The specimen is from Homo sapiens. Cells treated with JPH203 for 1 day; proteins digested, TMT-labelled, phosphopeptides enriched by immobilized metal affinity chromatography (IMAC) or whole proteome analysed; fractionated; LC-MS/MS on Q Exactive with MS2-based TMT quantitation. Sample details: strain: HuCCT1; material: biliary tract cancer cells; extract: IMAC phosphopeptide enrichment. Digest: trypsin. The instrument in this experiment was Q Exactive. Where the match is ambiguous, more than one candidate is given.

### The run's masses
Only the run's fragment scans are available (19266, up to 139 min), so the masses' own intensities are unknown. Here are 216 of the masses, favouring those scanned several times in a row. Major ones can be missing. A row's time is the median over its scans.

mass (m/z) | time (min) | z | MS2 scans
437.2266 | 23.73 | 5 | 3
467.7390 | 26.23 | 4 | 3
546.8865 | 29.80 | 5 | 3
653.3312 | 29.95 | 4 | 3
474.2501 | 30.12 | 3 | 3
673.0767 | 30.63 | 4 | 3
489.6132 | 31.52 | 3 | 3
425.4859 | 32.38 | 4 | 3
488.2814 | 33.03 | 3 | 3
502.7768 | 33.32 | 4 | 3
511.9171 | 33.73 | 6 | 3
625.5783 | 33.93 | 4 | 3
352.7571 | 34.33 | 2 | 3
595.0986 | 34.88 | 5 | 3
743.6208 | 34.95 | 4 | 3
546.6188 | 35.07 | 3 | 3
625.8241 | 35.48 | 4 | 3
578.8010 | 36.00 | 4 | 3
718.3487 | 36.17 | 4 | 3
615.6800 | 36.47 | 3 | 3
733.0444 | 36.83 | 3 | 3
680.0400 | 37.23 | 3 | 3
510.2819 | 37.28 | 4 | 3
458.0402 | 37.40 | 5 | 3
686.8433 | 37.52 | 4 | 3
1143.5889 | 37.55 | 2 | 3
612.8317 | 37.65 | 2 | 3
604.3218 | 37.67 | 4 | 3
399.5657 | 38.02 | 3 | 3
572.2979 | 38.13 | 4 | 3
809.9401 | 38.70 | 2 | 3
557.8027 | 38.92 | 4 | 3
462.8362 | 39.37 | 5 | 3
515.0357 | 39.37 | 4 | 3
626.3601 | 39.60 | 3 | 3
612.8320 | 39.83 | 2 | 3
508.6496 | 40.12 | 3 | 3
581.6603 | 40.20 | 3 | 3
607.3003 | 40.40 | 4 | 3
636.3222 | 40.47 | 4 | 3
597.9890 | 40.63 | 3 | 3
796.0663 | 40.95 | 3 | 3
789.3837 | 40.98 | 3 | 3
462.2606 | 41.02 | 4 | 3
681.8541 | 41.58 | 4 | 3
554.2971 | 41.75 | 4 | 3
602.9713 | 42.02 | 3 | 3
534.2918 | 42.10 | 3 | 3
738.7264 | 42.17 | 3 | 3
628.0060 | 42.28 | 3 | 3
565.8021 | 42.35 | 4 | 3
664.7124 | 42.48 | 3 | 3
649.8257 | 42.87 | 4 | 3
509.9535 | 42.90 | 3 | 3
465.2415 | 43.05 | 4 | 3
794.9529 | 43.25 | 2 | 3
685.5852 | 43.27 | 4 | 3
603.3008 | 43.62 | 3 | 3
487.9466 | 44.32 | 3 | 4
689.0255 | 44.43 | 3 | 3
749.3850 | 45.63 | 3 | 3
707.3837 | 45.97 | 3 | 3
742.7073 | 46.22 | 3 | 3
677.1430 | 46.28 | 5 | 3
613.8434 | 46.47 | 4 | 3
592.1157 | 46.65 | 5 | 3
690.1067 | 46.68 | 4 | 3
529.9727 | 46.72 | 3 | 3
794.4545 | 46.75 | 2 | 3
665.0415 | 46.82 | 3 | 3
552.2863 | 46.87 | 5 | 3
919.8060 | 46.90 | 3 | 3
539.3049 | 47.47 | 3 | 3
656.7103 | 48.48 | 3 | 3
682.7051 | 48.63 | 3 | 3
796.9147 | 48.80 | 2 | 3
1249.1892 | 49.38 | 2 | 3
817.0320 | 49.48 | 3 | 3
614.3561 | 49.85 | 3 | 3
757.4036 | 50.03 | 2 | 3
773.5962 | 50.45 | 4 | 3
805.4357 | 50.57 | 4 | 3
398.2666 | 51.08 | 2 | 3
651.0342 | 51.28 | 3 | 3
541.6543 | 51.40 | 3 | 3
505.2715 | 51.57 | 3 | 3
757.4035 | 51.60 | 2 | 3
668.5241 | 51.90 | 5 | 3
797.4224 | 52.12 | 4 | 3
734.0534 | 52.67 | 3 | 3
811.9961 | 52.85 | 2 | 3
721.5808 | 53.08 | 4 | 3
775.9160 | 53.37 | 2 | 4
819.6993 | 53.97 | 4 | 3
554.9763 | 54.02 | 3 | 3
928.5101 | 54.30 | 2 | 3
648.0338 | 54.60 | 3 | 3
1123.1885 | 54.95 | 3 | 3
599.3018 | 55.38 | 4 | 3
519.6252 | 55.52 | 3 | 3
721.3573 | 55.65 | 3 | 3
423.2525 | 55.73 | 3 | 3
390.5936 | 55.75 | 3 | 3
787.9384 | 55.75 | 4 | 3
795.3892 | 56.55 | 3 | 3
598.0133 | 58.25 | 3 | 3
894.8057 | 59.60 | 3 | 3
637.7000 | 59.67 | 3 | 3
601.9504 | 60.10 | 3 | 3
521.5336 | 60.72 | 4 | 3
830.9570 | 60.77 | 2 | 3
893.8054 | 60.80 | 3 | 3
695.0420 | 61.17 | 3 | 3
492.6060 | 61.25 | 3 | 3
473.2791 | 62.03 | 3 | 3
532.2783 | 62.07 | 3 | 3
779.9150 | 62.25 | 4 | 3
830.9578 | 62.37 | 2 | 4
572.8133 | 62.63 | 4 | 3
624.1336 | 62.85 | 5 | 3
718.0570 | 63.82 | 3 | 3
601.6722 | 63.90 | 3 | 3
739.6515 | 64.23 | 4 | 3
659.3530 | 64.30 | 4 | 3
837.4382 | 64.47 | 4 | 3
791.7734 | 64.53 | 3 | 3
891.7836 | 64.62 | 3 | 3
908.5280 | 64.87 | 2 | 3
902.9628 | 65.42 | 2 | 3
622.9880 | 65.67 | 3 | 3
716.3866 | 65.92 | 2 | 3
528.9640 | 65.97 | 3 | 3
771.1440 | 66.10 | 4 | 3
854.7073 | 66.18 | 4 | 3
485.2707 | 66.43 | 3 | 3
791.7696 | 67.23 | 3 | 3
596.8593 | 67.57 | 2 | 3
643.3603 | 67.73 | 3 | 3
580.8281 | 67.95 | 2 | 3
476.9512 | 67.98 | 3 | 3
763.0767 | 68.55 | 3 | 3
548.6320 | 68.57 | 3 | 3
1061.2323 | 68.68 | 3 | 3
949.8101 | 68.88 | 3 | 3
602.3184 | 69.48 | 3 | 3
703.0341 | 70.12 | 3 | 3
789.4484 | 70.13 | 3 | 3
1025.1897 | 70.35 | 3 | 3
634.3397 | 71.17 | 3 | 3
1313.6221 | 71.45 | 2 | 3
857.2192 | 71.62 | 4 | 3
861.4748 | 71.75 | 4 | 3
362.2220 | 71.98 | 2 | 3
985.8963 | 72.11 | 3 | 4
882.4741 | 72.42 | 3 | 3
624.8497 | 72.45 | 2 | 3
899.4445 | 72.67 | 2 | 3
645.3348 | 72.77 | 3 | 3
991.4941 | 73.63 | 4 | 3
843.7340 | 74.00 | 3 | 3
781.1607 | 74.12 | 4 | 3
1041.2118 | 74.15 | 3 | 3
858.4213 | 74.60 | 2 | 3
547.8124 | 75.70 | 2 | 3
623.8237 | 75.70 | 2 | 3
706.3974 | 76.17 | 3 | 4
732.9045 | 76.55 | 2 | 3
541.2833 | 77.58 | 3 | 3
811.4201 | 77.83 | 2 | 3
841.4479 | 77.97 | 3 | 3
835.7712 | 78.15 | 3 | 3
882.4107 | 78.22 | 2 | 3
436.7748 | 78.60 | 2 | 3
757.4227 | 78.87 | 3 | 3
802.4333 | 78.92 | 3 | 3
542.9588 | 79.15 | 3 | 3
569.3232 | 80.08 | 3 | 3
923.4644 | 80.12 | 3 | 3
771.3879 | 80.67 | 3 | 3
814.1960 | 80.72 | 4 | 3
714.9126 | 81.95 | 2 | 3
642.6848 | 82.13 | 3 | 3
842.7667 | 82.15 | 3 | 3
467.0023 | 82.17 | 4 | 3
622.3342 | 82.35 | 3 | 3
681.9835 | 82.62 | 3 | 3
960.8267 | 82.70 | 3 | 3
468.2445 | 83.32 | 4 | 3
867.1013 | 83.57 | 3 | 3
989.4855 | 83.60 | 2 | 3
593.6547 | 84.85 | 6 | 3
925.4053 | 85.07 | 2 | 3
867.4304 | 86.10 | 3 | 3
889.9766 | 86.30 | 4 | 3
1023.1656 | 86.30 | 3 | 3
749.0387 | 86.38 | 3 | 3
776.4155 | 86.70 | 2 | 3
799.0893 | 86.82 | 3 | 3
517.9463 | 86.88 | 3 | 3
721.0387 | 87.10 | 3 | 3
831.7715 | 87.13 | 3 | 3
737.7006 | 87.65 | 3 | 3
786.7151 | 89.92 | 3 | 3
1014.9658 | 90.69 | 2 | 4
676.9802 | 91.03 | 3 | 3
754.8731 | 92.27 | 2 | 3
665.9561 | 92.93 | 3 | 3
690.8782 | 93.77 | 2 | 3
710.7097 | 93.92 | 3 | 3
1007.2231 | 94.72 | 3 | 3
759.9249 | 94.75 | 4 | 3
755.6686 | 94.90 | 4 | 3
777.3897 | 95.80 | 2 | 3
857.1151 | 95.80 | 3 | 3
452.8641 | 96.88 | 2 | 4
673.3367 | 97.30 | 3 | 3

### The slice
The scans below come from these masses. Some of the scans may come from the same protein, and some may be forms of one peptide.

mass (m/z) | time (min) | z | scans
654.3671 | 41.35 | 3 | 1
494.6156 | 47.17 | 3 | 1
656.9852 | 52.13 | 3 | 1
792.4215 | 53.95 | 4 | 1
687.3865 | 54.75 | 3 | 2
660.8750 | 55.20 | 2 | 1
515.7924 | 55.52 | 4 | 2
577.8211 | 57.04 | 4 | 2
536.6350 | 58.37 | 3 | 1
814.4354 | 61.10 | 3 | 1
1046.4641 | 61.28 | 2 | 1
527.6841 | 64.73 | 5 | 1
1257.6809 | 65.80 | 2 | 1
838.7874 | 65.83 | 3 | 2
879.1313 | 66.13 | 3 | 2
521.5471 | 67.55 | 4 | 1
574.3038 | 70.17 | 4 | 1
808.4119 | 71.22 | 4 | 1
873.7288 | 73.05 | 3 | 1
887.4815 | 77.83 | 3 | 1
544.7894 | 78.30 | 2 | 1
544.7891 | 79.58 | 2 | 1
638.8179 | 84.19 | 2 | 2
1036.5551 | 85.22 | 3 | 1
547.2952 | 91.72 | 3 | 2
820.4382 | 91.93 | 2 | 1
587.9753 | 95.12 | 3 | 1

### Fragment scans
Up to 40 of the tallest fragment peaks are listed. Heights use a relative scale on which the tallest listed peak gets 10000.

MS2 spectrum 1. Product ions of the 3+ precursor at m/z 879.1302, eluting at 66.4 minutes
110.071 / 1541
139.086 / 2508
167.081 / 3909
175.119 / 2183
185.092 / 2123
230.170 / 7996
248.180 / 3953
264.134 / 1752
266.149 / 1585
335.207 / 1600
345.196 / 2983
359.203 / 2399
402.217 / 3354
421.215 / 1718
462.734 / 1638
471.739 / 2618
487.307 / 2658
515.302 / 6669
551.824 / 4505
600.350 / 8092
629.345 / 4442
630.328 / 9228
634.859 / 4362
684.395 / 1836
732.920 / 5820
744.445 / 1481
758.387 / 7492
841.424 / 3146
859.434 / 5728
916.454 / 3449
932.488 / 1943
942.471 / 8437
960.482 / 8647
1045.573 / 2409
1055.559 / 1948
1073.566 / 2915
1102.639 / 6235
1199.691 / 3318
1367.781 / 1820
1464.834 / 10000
Candidate peptides: {"[TMT6plex]-DGLN[Deamidated]QTT[Phospho]IPVSPPSTTK[TMT6plex]PSR": 0.70, "[TMT6plex]-DGLNQ[Deamidated]TT[Phospho]IPVSPPSTTK[TMT6plex]PSR": 0.20}
From: La-related protein 4 (LARP4, Q71RC2)
Annotation (top candidate):
167.081: internal-SP-H2O
175.119: y1
185.092: internal-SP
230.170: whole tag
345.196: b1
359.203: y3
402.217: b2
487.307: a3
515.302: b3
551.824: y8++
600.350: y9++
630.328: b4
634.859: y10-H2O++
684.395: y11-H2O++
732.920: y12-H2O++
744.445: internal-PSTTK[TMT6plex]
758.387: b5
841.424: b6-H2O
859.434: b6
942.471: b7-H3PO4
1055.559: b8-H3PO4
1102.639: y8
1199.691: y9
1367.781: y11-H2O
1464.834: y12-H2O

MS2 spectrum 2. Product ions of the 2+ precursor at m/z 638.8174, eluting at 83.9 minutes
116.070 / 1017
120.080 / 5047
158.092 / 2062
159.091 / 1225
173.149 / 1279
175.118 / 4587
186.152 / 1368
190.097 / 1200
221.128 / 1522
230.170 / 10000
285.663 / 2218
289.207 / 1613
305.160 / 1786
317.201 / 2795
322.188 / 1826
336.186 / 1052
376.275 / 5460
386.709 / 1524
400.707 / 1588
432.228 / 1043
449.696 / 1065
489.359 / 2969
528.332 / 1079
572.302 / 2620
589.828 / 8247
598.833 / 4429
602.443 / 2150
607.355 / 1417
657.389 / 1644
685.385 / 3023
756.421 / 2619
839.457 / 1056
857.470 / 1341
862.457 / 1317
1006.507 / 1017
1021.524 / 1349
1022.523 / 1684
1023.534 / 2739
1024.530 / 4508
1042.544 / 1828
Candidate peptides: {"[TMT6plex]-SWS[Phospho]LATFR": 0.99}
From: Plectin (PLEC, Q15149)
Annotation:
120.080: immonium F
158.092: y1-NH3
159.091: immonium W
175.118: y1
230.170: whole tag
289.207: a1
305.160: y2-NH3
317.201: b1
322.188: y2
572.302: b3-H3PO4
589.828: parent-H3PO4++
607.355: y5
685.385: b4-H3PO4
756.421: b5-H3PO4
857.470: b6-H3PO4
862.457: y7-H3PO4

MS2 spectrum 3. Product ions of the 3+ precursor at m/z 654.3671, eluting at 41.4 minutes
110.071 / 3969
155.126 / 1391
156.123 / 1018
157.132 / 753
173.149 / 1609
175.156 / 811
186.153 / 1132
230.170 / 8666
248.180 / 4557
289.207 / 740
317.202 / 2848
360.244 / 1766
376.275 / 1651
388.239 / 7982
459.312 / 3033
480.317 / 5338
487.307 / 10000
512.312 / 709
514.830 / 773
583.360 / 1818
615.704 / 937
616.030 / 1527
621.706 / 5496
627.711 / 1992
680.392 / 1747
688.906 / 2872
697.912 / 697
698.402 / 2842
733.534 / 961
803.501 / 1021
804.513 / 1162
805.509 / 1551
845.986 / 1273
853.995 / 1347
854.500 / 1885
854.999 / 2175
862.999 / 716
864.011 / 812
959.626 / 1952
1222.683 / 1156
Candidate peptides: {"[TMT6plex]-SAVPNHS[Phospho]PEK[TMT6plex]K[TMT6plex]": 0.99}
From: ADP-ribosylation factor GTPase-activating protein 2 (ARFGAP2, Q8N6H7)
Annotation:
110.071: immonium H
230.170: whole tag
289.207: a1
317.202: b1
360.244: a2
376.275: y1
388.239: b2
459.312: a3
480.317: y4++
487.307: b3
514.830: y5-H3PO4++
583.360: y6-H3PO4++
621.706: parent-H3PO4+++
680.392: b5-H2O
688.906: y8-H3PO4++
698.402: b5
733.534: y2
959.626: y4

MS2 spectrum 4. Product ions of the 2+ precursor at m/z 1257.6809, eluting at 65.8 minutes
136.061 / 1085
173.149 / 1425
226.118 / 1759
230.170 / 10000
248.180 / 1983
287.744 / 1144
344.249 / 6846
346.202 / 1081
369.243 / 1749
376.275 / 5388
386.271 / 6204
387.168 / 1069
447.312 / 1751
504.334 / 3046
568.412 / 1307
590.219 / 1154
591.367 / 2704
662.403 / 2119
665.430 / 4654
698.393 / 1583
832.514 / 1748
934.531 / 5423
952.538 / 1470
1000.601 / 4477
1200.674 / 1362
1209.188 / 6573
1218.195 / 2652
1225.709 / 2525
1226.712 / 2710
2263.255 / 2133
Candidate peptides: {"[TMT6plex]-RPLSGPDVGT[Phospho]PQPAGLASGAK[TMT6plex]": 0.80, "[TMT6plex]-RPLS[Phospho]GPDVGTPQPAGLASGAK[TMT6plex]": 0.20}
From: Serine/threonine-protein kinase PAK 4 (PAK4, O96013)
Annotation (top candidate):
226.118: internal-PQ
230.170: whole tag
376.275: y1
386.271: b1
447.312: y2
504.334: y3
568.412: a3
591.367: y4
662.403: y5
665.430: b4-H2O
832.514: y7
934.531: b7-H2O
952.538: b7
1000.601: y9
1225.709: y11
1226.712: y11 M+1

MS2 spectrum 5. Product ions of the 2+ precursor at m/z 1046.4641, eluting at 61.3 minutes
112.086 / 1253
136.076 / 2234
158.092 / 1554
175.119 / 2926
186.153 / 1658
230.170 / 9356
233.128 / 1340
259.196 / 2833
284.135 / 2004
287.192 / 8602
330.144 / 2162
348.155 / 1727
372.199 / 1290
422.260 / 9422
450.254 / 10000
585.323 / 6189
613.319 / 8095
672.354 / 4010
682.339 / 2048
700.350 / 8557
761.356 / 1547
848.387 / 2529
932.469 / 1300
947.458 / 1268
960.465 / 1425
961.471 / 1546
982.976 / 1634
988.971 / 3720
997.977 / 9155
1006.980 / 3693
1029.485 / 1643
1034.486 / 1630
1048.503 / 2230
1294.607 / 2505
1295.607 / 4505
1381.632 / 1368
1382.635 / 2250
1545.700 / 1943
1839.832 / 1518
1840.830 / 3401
Candidate peptides: {"[TMT6plex]-GYYSPYSVSGSGSTAGS[Phospho]R": 0.45, "[TMT6plex]-GYYSPYSVSGSGS[Phospho]TAGSR": 0.30, "[TMT6plex]-GYYSPYSVSGS[Phospho]GSTAGSR": 0.20}
From: Plectin (PLEC, Q15149)
Annotation (top candidate):
112.086: immonium R-NH3
136.076: immonium Y
158.092: y1-NH3
175.119: y1
230.170: whole tag
259.196: a1
287.192: b1
330.144: internal-YSP-H2O
348.155: internal-YSP
372.199: y4-H3PO4
422.260: a2
450.254: b2
585.323: a3
613.319: b3
672.354: a4
682.339: b4-H2O
700.350: b4
761.356: y9-H3PO4
848.387: y10-H3PO4
932.469: a6
947.458: y11-H3PO4
960.465: b6
961.471: b6 M+1
1029.485: b7-H2O
1034.486: y12-H3PO4
1294.607: y14-H3PO4
1381.632: y15-H3PO4
1382.635: y15-H3PO4 M+1

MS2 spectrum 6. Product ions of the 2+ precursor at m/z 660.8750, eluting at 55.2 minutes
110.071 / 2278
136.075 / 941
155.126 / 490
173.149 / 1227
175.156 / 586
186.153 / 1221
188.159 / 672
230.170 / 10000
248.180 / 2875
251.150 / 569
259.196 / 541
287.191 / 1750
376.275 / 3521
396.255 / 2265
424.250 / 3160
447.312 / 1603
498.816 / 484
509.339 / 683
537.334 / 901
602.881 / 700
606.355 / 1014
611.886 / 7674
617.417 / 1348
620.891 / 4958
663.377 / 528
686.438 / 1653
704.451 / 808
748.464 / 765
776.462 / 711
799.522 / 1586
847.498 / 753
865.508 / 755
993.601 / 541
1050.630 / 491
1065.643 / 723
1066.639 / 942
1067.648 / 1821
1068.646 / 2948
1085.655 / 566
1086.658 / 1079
Candidate peptides: {"[TMT6plex]-GHLS[Phospho]GLAK[TMT6plex]": 0.99}
From: Plectin (PLEC, Q15149)
Annotation:
110.071: immonium H
230.170: whole tag
251.150: internal-HL
259.196: a1
287.191: b1
376.275: y1
396.255: a2
424.250: b2
447.312: y2
509.339: a3
537.334: b3
606.355: b4-H3PO4
611.886: parent-H3PO4++
617.417: y4
663.377: b5-H3PO4
686.438: y5-H3PO4
776.462: b6-H3PO4
799.522: y6-H3PO4
847.498: b7-H3PO4

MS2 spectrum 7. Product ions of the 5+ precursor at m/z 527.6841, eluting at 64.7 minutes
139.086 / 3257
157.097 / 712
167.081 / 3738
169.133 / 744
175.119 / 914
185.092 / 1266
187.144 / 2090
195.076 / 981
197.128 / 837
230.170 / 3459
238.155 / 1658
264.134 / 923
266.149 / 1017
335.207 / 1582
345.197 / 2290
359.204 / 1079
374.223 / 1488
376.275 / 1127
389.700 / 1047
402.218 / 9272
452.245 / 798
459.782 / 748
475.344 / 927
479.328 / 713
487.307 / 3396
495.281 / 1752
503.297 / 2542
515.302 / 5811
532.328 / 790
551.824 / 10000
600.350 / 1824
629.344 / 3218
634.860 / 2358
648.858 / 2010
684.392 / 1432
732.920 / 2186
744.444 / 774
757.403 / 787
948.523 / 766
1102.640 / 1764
Candidate peptides: {"[TMT6plex]-DGLNQTTIPVS[Phospho]PPSTTK[TMT6plex]PSR": 0.98}
From: La-related protein 4 (LARP4, Q71RC2)
Annotation:
157.097: internal-PS-CO
167.081: internal-PS-H2O
169.133: internal-PV-CO
175.119: y1
185.092: internal-PS
197.128: internal-PV
230.170: whole tag
345.197: b1
359.204: y3
374.223: a2
402.218: b2
459.782: y6++
487.307: a3
503.297: y7++
515.302: b3
551.824: y8++
600.350: y9++
629.344: b4
634.860: y10-H3PO4++
684.392: y11-H3PO4++
732.920: y12-H3PO4++
744.444: internal-PSTTK[TMT6plex]
757.403: b5
1102.640: y8

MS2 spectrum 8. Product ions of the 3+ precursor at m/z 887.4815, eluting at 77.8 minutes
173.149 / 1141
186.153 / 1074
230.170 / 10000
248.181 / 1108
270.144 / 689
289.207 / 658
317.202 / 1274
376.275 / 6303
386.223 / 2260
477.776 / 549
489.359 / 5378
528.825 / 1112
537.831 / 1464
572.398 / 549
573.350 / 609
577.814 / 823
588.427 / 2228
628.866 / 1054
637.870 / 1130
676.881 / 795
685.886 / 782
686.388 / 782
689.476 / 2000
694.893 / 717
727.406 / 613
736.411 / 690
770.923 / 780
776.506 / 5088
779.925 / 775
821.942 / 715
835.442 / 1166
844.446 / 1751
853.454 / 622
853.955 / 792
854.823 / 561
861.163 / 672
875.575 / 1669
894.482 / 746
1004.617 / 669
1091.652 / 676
Candidate peptides: {"[TMT6plex]-SS[Phospho]LK[TMT6plex]AEAENTSEVSTVLK[TMT6plex]": 0.90, "[TMT6plex]-S[Phospho]SLK[TMT6plex]AEAENTSEVSTVLK[TMT6plex]": 0.05, "[TMT6plex]-SSLK[TMT6plex]AEAENT[Phospho]SEVSTVLK[TMT6plex]": 0.05}
From: Serine/threonine-protein kinase N1 (PKN1, Q16512)
Annotation (top candidate):
230.170: whole tag
289.207: a1
317.202: b1
376.275: y1
386.223: b2-H3PO4
477.776: b4++
489.359: y2
528.825: b6-H3PO4++
577.814: b6++
588.427: y3
628.866: b8-H3PO4++
685.886: b9-H3PO4++
686.388: b9-H3PO4++ M+1
689.476: y4
736.411: b10-H3PO4++
776.506: y5
779.925: b11-H3PO4++
844.446: b12-H3PO4++
853.955: y14++
854.823: parent-H3PO4+++
875.575: y6
1004.617: y7
1091.652: y8

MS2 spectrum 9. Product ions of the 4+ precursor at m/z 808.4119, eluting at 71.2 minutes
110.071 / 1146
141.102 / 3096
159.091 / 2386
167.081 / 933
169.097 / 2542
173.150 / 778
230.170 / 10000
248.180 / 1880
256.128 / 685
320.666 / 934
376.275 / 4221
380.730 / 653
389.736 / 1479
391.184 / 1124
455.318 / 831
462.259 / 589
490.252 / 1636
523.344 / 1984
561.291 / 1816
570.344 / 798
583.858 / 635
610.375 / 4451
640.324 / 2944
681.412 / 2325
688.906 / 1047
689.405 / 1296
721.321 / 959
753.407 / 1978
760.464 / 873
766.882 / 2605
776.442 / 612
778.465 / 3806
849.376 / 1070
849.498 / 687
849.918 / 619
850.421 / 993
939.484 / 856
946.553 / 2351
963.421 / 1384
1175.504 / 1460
Candidate peptides: {"[TMT6plex]-HGTDLWIDNMSSAVPNHS[Phospho]PEK[TMT6plex]K[TMT6plex]": 0.60}
From: ADP-ribosylation factor GTPase-activating protein 2 (ARFGAP2, Q8N6H7), if the peptide is right
Annotation:
110.071: immonium H
159.091: immonium W
230.170: whole tag
320.666: b4++
376.275: y1
640.324: b4
688.906: y8-H3PO4++
689.405: y8-H3PO4++ M+1
753.407: b5
939.484: b6

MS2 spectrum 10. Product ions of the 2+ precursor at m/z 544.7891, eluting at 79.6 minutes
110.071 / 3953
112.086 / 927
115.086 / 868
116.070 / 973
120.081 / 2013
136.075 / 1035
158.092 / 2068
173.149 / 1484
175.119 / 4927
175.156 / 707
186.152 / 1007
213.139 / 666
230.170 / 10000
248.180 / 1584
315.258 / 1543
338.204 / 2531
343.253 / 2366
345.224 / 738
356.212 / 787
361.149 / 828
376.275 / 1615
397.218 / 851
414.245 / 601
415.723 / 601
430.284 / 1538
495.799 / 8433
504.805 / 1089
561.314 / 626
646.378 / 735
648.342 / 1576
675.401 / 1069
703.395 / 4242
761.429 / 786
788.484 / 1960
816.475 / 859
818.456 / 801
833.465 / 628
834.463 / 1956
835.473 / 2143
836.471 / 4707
Candidate peptides: {"[TMT6plex]-LSFS[Phospho]GLR": 0.99}
From: Plectin (PLEC, Q15149)
Annotation:
112.086: immonium R-NH3
120.081: immonium F
158.092: y1-NH3
175.119: y1
230.170: whole tag
315.258: a1
343.253: b1
345.224: y3
414.245: y4-H3PO4
430.284: b2
495.799: parent-H3PO4++
561.314: y5-H3PO4
646.378: b4-H3PO4
648.342: y6-H3PO4
703.395: b5-H3PO4
816.475: b6-H3PO4

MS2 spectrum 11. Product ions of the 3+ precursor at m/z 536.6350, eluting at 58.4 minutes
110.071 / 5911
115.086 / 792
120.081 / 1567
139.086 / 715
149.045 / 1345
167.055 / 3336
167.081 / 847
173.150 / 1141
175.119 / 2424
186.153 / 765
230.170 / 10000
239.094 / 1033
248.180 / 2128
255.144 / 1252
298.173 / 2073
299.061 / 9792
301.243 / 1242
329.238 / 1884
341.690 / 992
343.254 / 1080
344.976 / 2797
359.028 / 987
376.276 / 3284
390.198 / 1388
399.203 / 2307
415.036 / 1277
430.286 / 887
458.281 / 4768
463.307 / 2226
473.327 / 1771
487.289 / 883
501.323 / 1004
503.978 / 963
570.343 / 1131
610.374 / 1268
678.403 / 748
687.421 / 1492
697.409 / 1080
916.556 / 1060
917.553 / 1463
Candidate peptides: no confident match

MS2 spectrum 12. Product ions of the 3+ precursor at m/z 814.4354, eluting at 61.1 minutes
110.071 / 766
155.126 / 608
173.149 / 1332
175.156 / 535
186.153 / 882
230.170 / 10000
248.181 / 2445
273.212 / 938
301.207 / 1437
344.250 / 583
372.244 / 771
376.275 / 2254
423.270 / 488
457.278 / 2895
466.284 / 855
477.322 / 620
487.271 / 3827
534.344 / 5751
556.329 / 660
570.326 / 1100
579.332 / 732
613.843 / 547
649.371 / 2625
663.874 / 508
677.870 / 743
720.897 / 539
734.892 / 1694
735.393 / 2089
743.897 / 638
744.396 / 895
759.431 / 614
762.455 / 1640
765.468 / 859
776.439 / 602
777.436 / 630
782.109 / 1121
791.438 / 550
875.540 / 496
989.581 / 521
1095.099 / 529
Candidate peptides: {"[TMT6plex]-AADK[TMT6plex]S[Phospho]PESQNLIDGTK[TMT6plex]": 0.90, "[TMT6plex]-AADK[TMT6plex]SPES[Phospho]QNLIDGTK[TMT6plex]": 0.05}
From: Zinc finger protein 532 (ZNF532, Q9HCE3)
Annotation (top candidate):
230.170: whole tag
273.212: a1
301.207: b1
344.250: a2
372.244: b2
376.275: y1
457.278: b5-H3PO4++
477.322: y2
487.271: b3
534.344: y3
570.326: b7-H3PO4++
613.843: b8-H3PO4++
649.371: y4
677.870: b9-H3PO4++
734.892: b10-H3PO4++
735.393: b10-H3PO4++ M+1
762.455: y5
791.438: b11-H3PO4++
875.540: y6
989.581: y7

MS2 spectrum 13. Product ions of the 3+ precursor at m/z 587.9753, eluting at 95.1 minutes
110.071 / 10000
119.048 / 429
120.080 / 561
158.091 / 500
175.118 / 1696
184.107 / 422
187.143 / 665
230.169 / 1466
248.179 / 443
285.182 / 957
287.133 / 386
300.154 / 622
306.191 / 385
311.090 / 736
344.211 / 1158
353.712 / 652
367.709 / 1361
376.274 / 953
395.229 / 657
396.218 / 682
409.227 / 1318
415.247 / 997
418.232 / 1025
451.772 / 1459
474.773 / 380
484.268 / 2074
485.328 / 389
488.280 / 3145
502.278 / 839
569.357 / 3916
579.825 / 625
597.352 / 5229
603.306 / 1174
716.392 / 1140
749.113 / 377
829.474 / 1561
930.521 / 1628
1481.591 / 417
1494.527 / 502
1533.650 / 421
Candidate peptides: {"[TMT6plex]-NAS[Phospho]IHTLLDALER": 0.99}
From: Tumor necrosis factor receptor superfamily member 10A (TNFRSF10A, O00220)
Annotation:
110.071: immonium H
158.091: y1-NH3
175.118: y1
230.169: whole tag
287.133: y2-NH3
300.154: internal-LDA
344.211: b1
367.709: b5-H3PO4++
415.247: b2
418.232: b6-H3PO4++
474.773: b7-H3PO4++
484.268: b3-H3PO4
488.280: y4
597.352: b4-H3PO4
603.306: y5
716.392: y6
829.474: y7
930.521: y8

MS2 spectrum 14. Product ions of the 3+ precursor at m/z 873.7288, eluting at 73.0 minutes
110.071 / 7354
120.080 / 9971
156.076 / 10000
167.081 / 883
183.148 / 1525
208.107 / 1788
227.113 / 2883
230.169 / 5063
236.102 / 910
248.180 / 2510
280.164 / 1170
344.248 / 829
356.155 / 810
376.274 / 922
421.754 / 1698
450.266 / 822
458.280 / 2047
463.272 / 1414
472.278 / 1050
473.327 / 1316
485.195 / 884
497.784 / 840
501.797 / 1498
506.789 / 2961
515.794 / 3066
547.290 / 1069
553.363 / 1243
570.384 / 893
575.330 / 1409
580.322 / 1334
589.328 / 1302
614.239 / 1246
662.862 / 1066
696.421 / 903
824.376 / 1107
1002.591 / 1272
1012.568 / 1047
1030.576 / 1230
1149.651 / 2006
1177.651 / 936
Candidate peptides: {"[TMT6plex]-RALASNTSFFSGC[Carbamidomethyl]S[Phospho]PIEEEAH": 0.80, "[TMT6plex]-RALASNTSFFS[Phospho]GC[Carbamidomethyl]SPIEEEAH": 0.20}
From: Chromosome-associated kinesin KIF4A (KIF4A, O95239) (or a close relative)
Annotation (top candidate):
110.071: immonium H
120.080: immonium F
156.076: y1
227.113: y2
230.169: whole tag
356.155: y3
421.754: b6++
463.272: b7-H2O++
472.278: b7++
485.195: y4
506.789: b8-H2O++
515.794: b8++
553.363: b3-NH3
580.322: b9-H2O++
589.328: b9++
614.239: y5
662.862: b10++
824.376: y7
1002.591: a8
1012.568: b8-H2O
1030.576: b8
1149.651: a9
1177.651: b9

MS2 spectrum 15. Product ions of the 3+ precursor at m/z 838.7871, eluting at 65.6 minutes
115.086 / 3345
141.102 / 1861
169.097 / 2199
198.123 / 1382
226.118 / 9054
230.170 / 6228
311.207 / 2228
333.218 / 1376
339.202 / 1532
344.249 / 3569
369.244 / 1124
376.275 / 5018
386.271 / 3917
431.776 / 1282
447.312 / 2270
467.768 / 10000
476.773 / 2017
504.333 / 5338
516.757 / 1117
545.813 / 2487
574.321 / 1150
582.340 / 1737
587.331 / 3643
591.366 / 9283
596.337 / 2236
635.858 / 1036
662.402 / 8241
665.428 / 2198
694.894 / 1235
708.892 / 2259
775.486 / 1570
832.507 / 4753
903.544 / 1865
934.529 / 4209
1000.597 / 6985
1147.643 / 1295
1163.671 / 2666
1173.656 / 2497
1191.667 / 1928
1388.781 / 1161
Candidate peptides: {"[TMT6plex]-RPLS[Phospho]GPDVGTPQPAGLASGAK[TMT6plex]": 0.99}
From: Serine/threonine-protein kinase PAK 4 (PAK4, O96013)
Annotation:
141.102: internal-PA-CO
169.097: internal-PA
198.123: internal-PQ-CO
226.118: internal-PQ
230.170: whole tag
333.218: b4-H3PO4++
339.202: internal-PAGL
376.275: y1
386.271: b1
447.312: y2
467.768: b7-H3PO4++
504.333: y3
516.757: b7++
545.813: b9-H3PO4++
591.366: y4
596.337: b10-H3PO4++
662.402: y5
665.428: b4-H3PO4
708.892: b12-H3PO4++
775.486: y6
832.507: y7
903.544: y8
934.529: b7-H3PO4
1000.597: y9
1191.667: b10-H3PO4

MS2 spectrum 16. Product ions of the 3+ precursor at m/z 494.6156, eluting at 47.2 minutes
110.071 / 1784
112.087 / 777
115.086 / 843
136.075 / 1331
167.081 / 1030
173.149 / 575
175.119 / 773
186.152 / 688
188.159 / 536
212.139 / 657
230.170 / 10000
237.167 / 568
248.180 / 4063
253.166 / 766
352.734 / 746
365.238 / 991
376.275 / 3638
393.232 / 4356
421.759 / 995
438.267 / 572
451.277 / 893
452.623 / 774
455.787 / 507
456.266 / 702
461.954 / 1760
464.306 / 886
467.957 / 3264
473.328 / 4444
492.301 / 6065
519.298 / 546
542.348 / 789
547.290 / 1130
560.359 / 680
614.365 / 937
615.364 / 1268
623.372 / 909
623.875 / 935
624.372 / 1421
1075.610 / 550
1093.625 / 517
Candidate peptides: {"[TMT6plex]-YVPPRS[Phospho]PK[TMT6plex]": 0.99}
From: La-related protein 4 (LARP4, Q71RC2)
Annotation:
112.087: immonium R-NH3
136.075: immonium Y
230.170: whole tag
237.167: y2++
365.238: a1
376.275: y1
393.232: b1
421.759: b5++
456.266: b6-H3PO4++
461.954: parent-H3PO4+++
464.306: a2
473.328: y2
492.301: b2
542.348: y3-H3PO4

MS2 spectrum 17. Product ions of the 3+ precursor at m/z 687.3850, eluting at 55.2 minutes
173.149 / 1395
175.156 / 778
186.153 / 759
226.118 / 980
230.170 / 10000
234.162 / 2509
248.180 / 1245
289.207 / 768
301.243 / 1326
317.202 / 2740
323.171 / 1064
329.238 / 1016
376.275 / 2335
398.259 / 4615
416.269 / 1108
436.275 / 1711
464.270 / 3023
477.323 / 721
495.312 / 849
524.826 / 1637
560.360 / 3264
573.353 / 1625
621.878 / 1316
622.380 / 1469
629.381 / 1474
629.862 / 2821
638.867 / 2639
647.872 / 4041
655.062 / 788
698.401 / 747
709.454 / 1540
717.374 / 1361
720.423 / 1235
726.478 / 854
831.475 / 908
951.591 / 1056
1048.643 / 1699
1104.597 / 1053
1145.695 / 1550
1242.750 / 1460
Candidate peptides: {"[TMT6plex]-VS[Phospho]PPQPPPPQPPRK[TMT6plex]": 0.99}
From: Isoform 5 of Splicing factor 1 (SF1, Q15637-5)
Annotation:
230.170: whole tag
301.243: a1
323.171: internal-PPQ
329.238: b1
376.275: y1
398.259: b2-H3PO4
495.312: b3-H3PO4
524.826: y7++
573.353: y8++
621.878: y9++
622.380: y9++ M+1
709.454: y4-NH3
720.423: b5-H3PO4
726.478: y4
951.591: y6
1048.643: y7
1145.695: y8
1242.750: y9

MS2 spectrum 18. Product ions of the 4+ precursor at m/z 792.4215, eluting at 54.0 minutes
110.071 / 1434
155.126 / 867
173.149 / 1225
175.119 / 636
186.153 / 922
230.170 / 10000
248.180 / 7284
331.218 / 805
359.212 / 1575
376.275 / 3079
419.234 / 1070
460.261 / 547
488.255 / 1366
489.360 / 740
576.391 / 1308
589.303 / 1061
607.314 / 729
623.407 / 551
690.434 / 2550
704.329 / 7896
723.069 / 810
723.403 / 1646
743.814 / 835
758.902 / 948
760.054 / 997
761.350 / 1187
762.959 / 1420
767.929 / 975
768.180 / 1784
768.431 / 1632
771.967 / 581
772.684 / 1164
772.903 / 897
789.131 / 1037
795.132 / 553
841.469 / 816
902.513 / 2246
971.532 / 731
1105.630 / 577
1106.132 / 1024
Candidate peptides: {"[TMT6plex]-EETN[Deamidated]GPS[Phospho]NQK[TMT6plex]PVK[TMT6plex]SPDNSIK[TMT6plex]": 0.90}
From: REST corepressor 1 (RCOR1, Q9UKL0)
Annotation:
230.170: whole tag
331.218: a1
359.212: b1
376.275: y1
460.261: a2
488.255: b2
489.360: y2
576.391: y3
589.303: b3
690.434: y4
704.329: b4
761.350: b5
762.959: y10-H2O++
767.929: parent-H3PO4++++
768.180: parent-H3PO4++++ M+1
768.431: parent-H3PO4++++ M+2
771.967: y10++
902.513: y6
971.532: y7-H2O

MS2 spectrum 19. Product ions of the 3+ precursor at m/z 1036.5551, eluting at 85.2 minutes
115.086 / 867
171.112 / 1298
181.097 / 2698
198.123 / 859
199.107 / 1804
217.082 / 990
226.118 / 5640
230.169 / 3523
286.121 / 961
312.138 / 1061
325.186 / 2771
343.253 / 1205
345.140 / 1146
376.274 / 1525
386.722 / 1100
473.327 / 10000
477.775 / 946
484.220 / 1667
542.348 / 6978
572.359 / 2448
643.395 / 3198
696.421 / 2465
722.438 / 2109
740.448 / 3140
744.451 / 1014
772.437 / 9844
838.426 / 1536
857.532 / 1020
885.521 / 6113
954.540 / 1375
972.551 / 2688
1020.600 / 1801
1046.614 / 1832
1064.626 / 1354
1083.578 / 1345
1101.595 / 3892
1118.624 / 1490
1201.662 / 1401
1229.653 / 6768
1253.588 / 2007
Candidate peptides: {"[TMT6plex]-AYERHVLLLGFT[Phospho]PLSESIPDSPK[TMT6plex]": 0.40, "[TMT6plex]-AYERHVLLLGFTPLS[Phospho]ESIPDSPK[TMT6plex]": 0.30, "[TMT6plex]-AYERHVLLLGFTPLSES[Phospho]IPDSPK[TMT6plex]": 0.15}
From: Fatty acid hydroxylase domain-containing protein 2 (FAXDC2, Q96IV6)
Annotation (top candidate):
171.112: internal-LG
217.082: internal-SE
230.169: whole tag
376.274: y1
386.722: y5++
473.327: y2
477.775: y7-H2O++
542.348: y3-H2O
772.437: y5
885.521: y6
954.540: y7-H2O
972.551: y7
1083.578: y8-H2O
1101.595: y8

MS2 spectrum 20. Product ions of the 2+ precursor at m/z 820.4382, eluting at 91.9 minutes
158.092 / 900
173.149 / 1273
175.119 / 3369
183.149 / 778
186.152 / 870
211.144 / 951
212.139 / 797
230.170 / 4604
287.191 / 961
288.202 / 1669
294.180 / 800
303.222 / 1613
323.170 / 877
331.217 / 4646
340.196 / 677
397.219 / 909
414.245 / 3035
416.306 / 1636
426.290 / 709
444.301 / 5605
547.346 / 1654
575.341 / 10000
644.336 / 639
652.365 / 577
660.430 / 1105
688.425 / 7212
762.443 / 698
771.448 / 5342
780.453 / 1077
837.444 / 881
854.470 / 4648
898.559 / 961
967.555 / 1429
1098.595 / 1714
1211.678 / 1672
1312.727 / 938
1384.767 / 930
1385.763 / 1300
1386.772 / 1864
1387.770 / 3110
Candidate peptides: {"[TMT6plex]-TLMLPLTEGS[Phospho]LR": 0.95}
From: Mitoguardin 2 (MIGA2, Q7L4E1)
Annotation:
158.092: y1-NH3
175.119: y1
183.149: internal-LP-CO
211.144: internal-LP
230.170: whole tag
288.202: y2
303.222: a1
331.217: b1
414.245: y4-H3PO4
416.306: a2
426.290: b2-H2O
444.301: b2
547.346: a3
575.341: b3
644.336: y6-H3PO4
660.430: a4
688.425: b4
771.448: parent-H3PO4++
854.470: y8-H3PO4
898.559: b6
967.555: y9-H3PO4
1098.595: y10-H3PO4
1211.678: y11-H3PO4

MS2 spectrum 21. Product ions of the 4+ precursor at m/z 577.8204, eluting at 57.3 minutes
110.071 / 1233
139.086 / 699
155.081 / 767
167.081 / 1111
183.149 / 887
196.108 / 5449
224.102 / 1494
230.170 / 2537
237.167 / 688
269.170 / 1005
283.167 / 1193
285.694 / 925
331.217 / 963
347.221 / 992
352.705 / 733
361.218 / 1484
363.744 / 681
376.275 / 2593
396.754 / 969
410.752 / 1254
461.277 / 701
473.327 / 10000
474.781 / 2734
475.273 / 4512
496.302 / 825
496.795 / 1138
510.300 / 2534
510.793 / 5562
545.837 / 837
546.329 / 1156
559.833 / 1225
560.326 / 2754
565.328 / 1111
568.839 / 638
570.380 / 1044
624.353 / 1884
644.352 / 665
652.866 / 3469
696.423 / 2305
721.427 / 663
Candidate peptides: {"[TMT6plex]-RTPHVQ[Deamidated]AVQGPLGS[Phospho]PPK[TMT6plex]": 0.60, "[TMT6plex]-RTPHVQAVQ[Deamidated]GPLGS[Phospho]PPK[TMT6plex]": 0.30}
From: Plectin (PLEC, Q15149)
Annotation (top candidate):
110.071: immonium H
155.081: internal-GP
230.170: whole tag
237.167: y2++
285.694: y3++
352.705: b4-NH3++
361.218: b4++
376.275: y1
410.752: b5++
473.327: y2
475.273: b6++
510.793: b7++
560.326: b8++
570.380: y3
624.353: b9++
644.352: b10-NH3++
652.866: b10++
696.423: y5-H3PO4
721.427: b4

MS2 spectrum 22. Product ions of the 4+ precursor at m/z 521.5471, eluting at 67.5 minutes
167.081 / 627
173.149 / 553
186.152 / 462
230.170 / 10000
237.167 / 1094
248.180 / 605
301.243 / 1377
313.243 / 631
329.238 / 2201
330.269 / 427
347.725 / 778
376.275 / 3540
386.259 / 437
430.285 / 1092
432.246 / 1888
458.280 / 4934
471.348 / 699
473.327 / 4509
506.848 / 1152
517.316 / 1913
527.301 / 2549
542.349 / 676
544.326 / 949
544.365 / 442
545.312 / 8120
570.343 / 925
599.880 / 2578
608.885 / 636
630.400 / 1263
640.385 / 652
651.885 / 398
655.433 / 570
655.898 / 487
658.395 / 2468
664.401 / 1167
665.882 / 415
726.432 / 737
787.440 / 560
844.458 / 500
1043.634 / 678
Candidate peptides: no reliable match

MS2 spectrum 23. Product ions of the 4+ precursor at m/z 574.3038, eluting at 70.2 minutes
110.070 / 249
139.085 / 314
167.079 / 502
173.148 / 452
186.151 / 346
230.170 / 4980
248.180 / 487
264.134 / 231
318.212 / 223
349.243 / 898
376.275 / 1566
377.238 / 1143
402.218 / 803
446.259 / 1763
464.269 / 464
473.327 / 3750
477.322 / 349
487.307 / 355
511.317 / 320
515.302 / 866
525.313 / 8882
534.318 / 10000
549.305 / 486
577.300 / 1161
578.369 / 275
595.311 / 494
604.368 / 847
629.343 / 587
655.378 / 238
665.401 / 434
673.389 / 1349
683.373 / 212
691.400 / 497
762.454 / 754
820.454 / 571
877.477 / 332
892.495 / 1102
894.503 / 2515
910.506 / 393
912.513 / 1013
Candidate peptides: {"[TMT6plex]-DGLNQTTIPVS[Phospho]PPSTTK[TMT6plex]": 0.45, "[TMT6plex]-DGLNQT[Phospho]TIPVSPPSTTK[TMT6plex]": 0.30, "[TMT6plex]-DGLNQTT[Phospho]IPVSPPSTTK[TMT6plex]": 0.15}
From: La-related protein 4 (LARP4, Q71RC2)
Annotation (top candidate):
230.170: whole tag
376.275: y1
402.218: b2
477.322: y2
487.307: a3
515.302: b3
578.369: y3
629.343: b4
665.401: y4
762.454: y5

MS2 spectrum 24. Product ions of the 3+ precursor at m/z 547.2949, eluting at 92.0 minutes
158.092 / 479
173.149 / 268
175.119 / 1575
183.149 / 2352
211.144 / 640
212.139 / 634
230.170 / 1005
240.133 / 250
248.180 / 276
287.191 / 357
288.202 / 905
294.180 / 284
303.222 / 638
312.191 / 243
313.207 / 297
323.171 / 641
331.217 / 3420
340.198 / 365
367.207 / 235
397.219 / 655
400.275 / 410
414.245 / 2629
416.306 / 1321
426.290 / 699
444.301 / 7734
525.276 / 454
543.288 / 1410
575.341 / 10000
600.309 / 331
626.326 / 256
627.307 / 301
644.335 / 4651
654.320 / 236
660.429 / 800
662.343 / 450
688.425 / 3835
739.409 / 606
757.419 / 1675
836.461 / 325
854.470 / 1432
Same neutral mass as scan 20, at another charge and at about the same time. The peaks in common include that scan's b1, b2, b3, b4, y1 and y2.
Candidate peptides: {"[TMT6plex]-TLMLPLTEGS[Phospho]LR": 0.95}
From: Mitoguardin 2 (MIGA2, Q7L4E1)
Annotation:
158.092: y1-NH3
175.119: y1
183.149: internal-LP-CO
211.144: internal-LP
230.170: whole tag
288.202: y2
294.180: internal-PLT-H2O
303.222: a1
312.191: internal-PLT
331.217: b1
414.245: y4-H3PO4
416.306: a2
426.290: b2-H2O
444.301: b2
543.288: y5-H3PO4
575.341: b3
644.335: y6-H3PO4
660.429: a4
688.425: b4
757.419: y7-H3PO4
854.470: y8-H3PO4

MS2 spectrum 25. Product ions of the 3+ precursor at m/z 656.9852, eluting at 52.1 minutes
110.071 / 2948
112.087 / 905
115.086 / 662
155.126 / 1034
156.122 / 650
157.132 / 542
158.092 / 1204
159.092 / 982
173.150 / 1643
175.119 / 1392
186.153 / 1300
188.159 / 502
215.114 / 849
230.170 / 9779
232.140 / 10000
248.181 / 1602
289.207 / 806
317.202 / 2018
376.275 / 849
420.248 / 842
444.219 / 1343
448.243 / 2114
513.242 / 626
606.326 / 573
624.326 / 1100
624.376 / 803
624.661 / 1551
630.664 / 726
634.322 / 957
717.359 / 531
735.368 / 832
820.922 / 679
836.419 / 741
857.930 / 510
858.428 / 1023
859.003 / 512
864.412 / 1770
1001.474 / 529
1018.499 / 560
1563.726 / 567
Candidate peptides: {"[TMT6plex]-SMWTEHK[TMT6plex]S[Phospho]PDGR": 0.99}
From: Pre-mRNA-processing factor 40 homolog A (PRPF40A, O75400)
Annotation:
110.071: immonium H
112.087: immonium R-NH3
158.092: y1-NH3
159.092: immonium W
175.119: y1
215.114: y2-NH3
230.170: whole tag
232.140: y2
289.207: a1
317.202: b1
420.248: a2
444.219: y4
448.243: b2
513.242: y5-H3PO4
606.326: a3
624.326: parent-H3PO4+++
624.661: parent-H3PO4+++ M+1
634.322: b3
717.359: b4-H2O
735.368: b4
836.419: a5
864.412: b5
1001.474: b6

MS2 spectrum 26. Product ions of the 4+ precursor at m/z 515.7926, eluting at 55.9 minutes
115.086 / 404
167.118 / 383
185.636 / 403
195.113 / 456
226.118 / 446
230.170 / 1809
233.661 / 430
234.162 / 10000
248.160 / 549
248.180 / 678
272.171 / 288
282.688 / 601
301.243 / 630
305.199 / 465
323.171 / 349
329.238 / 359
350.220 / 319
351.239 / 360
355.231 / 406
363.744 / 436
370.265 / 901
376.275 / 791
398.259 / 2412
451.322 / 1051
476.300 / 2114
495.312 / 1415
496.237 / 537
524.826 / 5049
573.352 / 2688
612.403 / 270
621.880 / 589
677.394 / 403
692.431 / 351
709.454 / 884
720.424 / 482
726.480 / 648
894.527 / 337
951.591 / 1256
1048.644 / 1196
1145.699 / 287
The same neutral mass as scan 17, at another charge. The peaks in common include scan 17's y1, y4, y6, y7, y7++, y8, y8++ and y9++.
Candidate peptides: {"[TMT6plex]-VS[Phospho]PPQPPPPQPPRK[TMT6plex]": 0.99}
From: Isoform 5 of Splicing factor 1 (SF1, Q15637-5)
Annotation:
167.118: internal-PP-CO
195.113: internal-PP
226.118: internal-PQ
230.170: whole tag
301.243: a1
323.171: internal-PPQ
329.238: b1
350.220: y7+++
355.231: y4-NH3++
363.744: y4++
376.275: y1
398.259: b2-H3PO4
476.300: y6++
495.312: b3-H3PO4
496.237: b2
524.826: y7++
573.352: y8++
612.403: y3-NH3
621.880: y9++
677.394: y10-NH3++
709.454: y4-NH3
720.424: b5-H3PO4
726.480: y4
951.591: y6
1048.644: y7
1145.699: y8

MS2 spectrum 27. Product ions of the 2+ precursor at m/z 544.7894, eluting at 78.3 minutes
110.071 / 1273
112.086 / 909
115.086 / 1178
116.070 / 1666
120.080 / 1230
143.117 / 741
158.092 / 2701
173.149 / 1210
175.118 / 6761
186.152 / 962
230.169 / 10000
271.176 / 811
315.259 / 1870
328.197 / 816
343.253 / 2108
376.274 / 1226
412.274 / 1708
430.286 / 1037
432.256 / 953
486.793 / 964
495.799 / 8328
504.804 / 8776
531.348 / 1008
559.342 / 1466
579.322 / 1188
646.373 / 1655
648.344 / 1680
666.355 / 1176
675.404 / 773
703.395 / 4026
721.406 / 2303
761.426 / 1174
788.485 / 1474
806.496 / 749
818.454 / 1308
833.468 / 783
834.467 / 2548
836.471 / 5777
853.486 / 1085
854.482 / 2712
Candidate peptides: {"[TMT6plex]-LS[Phospho]FSGLR": 0.98}
From: Plectin (PLEC, Q15149)
Annotation:
112.086: immonium R-NH3
120.080: immonium F
158.092: y1-NH3
175.118: y1
230.169: whole tag
271.176: y2-NH3
315.259: a1
328.197: y3-NH3
343.253: b1
412.274: b2-H3PO4
432.256: y4
495.799: parent-H3PO4++
559.342: b3-H3PO4
579.322: y5
646.373: b4-H3PO4
648.344: y6-H3PO4
703.395: b5-H3PO4

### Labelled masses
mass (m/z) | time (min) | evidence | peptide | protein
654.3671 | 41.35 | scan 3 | [TMT6plex]-SAVPNHS[Phospho]PEK[TMT6plex]K[TMT6plex] | ARFGAP2
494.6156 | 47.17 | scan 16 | [TMT6plex]-YVPPRS[Phospho]PK[TMT6plex] | LARP4
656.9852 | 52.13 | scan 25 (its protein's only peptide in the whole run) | [TMT6plex]-SMWTEHK[TMT6plex]S[Phospho]PDGR | PRPF40A (rests on one peptide)
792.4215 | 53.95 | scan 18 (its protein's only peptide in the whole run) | [TMT6plex]-EETN[Deamidated]GPS[Phospho]NQK[TMT6plex]PVK[TMT6plex]SPDNSIK[TMT6plex] | RCOR1 (rests on one peptide)
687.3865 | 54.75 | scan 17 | [TMT6plex]-VS[Phospho]PPQPPPPQPPRK[TMT6plex] | SF1
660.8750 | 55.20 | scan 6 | [TMT6plex]-GHLS[Phospho]GLAK[TMT6plex] | PLEC
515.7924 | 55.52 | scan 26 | [TMT6plex]-VS[Phospho]PPQPPPPQPPRK[TMT6plex] | SF1
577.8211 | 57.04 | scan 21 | [TMT6plex]-RTPHVQ[Deamidated]AVQGPLGS[Phospho]PPK[TMT6plex] (uncertain) | PLEC
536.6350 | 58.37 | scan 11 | unassigned | -
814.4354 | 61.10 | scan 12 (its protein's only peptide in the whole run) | [TMT6plex]-AADK[TMT6plex]S[Phospho]PESQNLIDGTK[TMT6plex] (site uncertain) | ZNF532 (rests on one peptide)
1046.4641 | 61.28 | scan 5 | [TMT6plex]-GYYSPYSVSGSGSTAGS[Phospho]R (site uncertain) | PLEC
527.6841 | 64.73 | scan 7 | [TMT6plex]-DGLNQTTIPVS[Phospho]PPSTTK[TMT6plex]PSR | LARP4
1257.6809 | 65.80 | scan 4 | [TMT6plex]-RPLSGPDVGT[Phospho]PQPAGLASGAK[TMT6plex] (site uncertain) | PAK4
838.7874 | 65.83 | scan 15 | [TMT6plex]-RPLS[Phospho]GPDVGTPQPAGLASGAK[TMT6plex] | PAK4
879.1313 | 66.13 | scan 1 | [TMT6plex]-DGLN[Deamidated]QTT[Phospho]IPVSPPSTTK[TMT6plex]PSR (uncertain) | LARP4
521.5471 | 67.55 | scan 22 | unassigned | -
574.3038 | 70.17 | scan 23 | [TMT6plex]-DGLNQTTIPVS[Phospho]PPSTTK[TMT6plex] (site uncertain) | LARP4
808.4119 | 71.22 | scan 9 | [TMT6plex]-HGTDLWIDNMSSAVPNHS[Phospho]PEK[TMT6plex]K[TMT6plex] (uncertain) | ARFGAP2, if the peptide is right
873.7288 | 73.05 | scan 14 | [TMT6plex]-RALASNTSFFSGC[Carbamidomethyl]S[Phospho]PIEEEAH (site uncertain) | KIF4A (or a close relative)
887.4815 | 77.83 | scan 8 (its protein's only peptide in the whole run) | [TMT6plex]-SS[Phospho]LK[TMT6plex]AEAENTSEVSTVLK[TMT6plex] (site uncertain) | PKN1 (rests on one peptide)
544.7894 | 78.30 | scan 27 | [TMT6plex]-LS[Phospho]FSGLR | PLEC
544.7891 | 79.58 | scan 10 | [TMT6plex]-LSFS[Phospho]GLR | PLEC
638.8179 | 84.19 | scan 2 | [TMT6plex]-SWS[Phospho]LATFR | PLEC
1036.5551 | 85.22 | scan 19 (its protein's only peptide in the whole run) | [TMT6plex]-AYERHVLLLGFT[Phospho]PLSESIPDSPK[TMT6plex] (site uncertain) | FAXDC2 (rests on one peptide)
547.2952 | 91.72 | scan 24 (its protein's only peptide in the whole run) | [TMT6plex]-TLMLPLTEGS[Phospho]LR | MIGA2 (rests on one peptide)
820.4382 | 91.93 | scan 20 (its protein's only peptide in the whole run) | [TMT6plex]-TLMLPLTEGS[Phospho]LR | MIGA2 (rests on one peptide)
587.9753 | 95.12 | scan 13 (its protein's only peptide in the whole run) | [TMT6plex]-NAS[Phospho]IHTLLDALER | TNFRSF10A (rests on one peptide)

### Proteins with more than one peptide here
- Scans 1, 7, 16 and 23: 3 peptides of La-related protein 4 (LARP4, Q71RC2). These scans cover residues 573-592 and 717-724 of its 724 residues.
- Scans 2, 5, 6, 10, 21 and 27: 5 peptides of Plectin (PLEC, Q15149). These scans cover residues 112-128, 916-923, 1045-1052, 3440-3446 and 4610-4627 of its 4684 residues.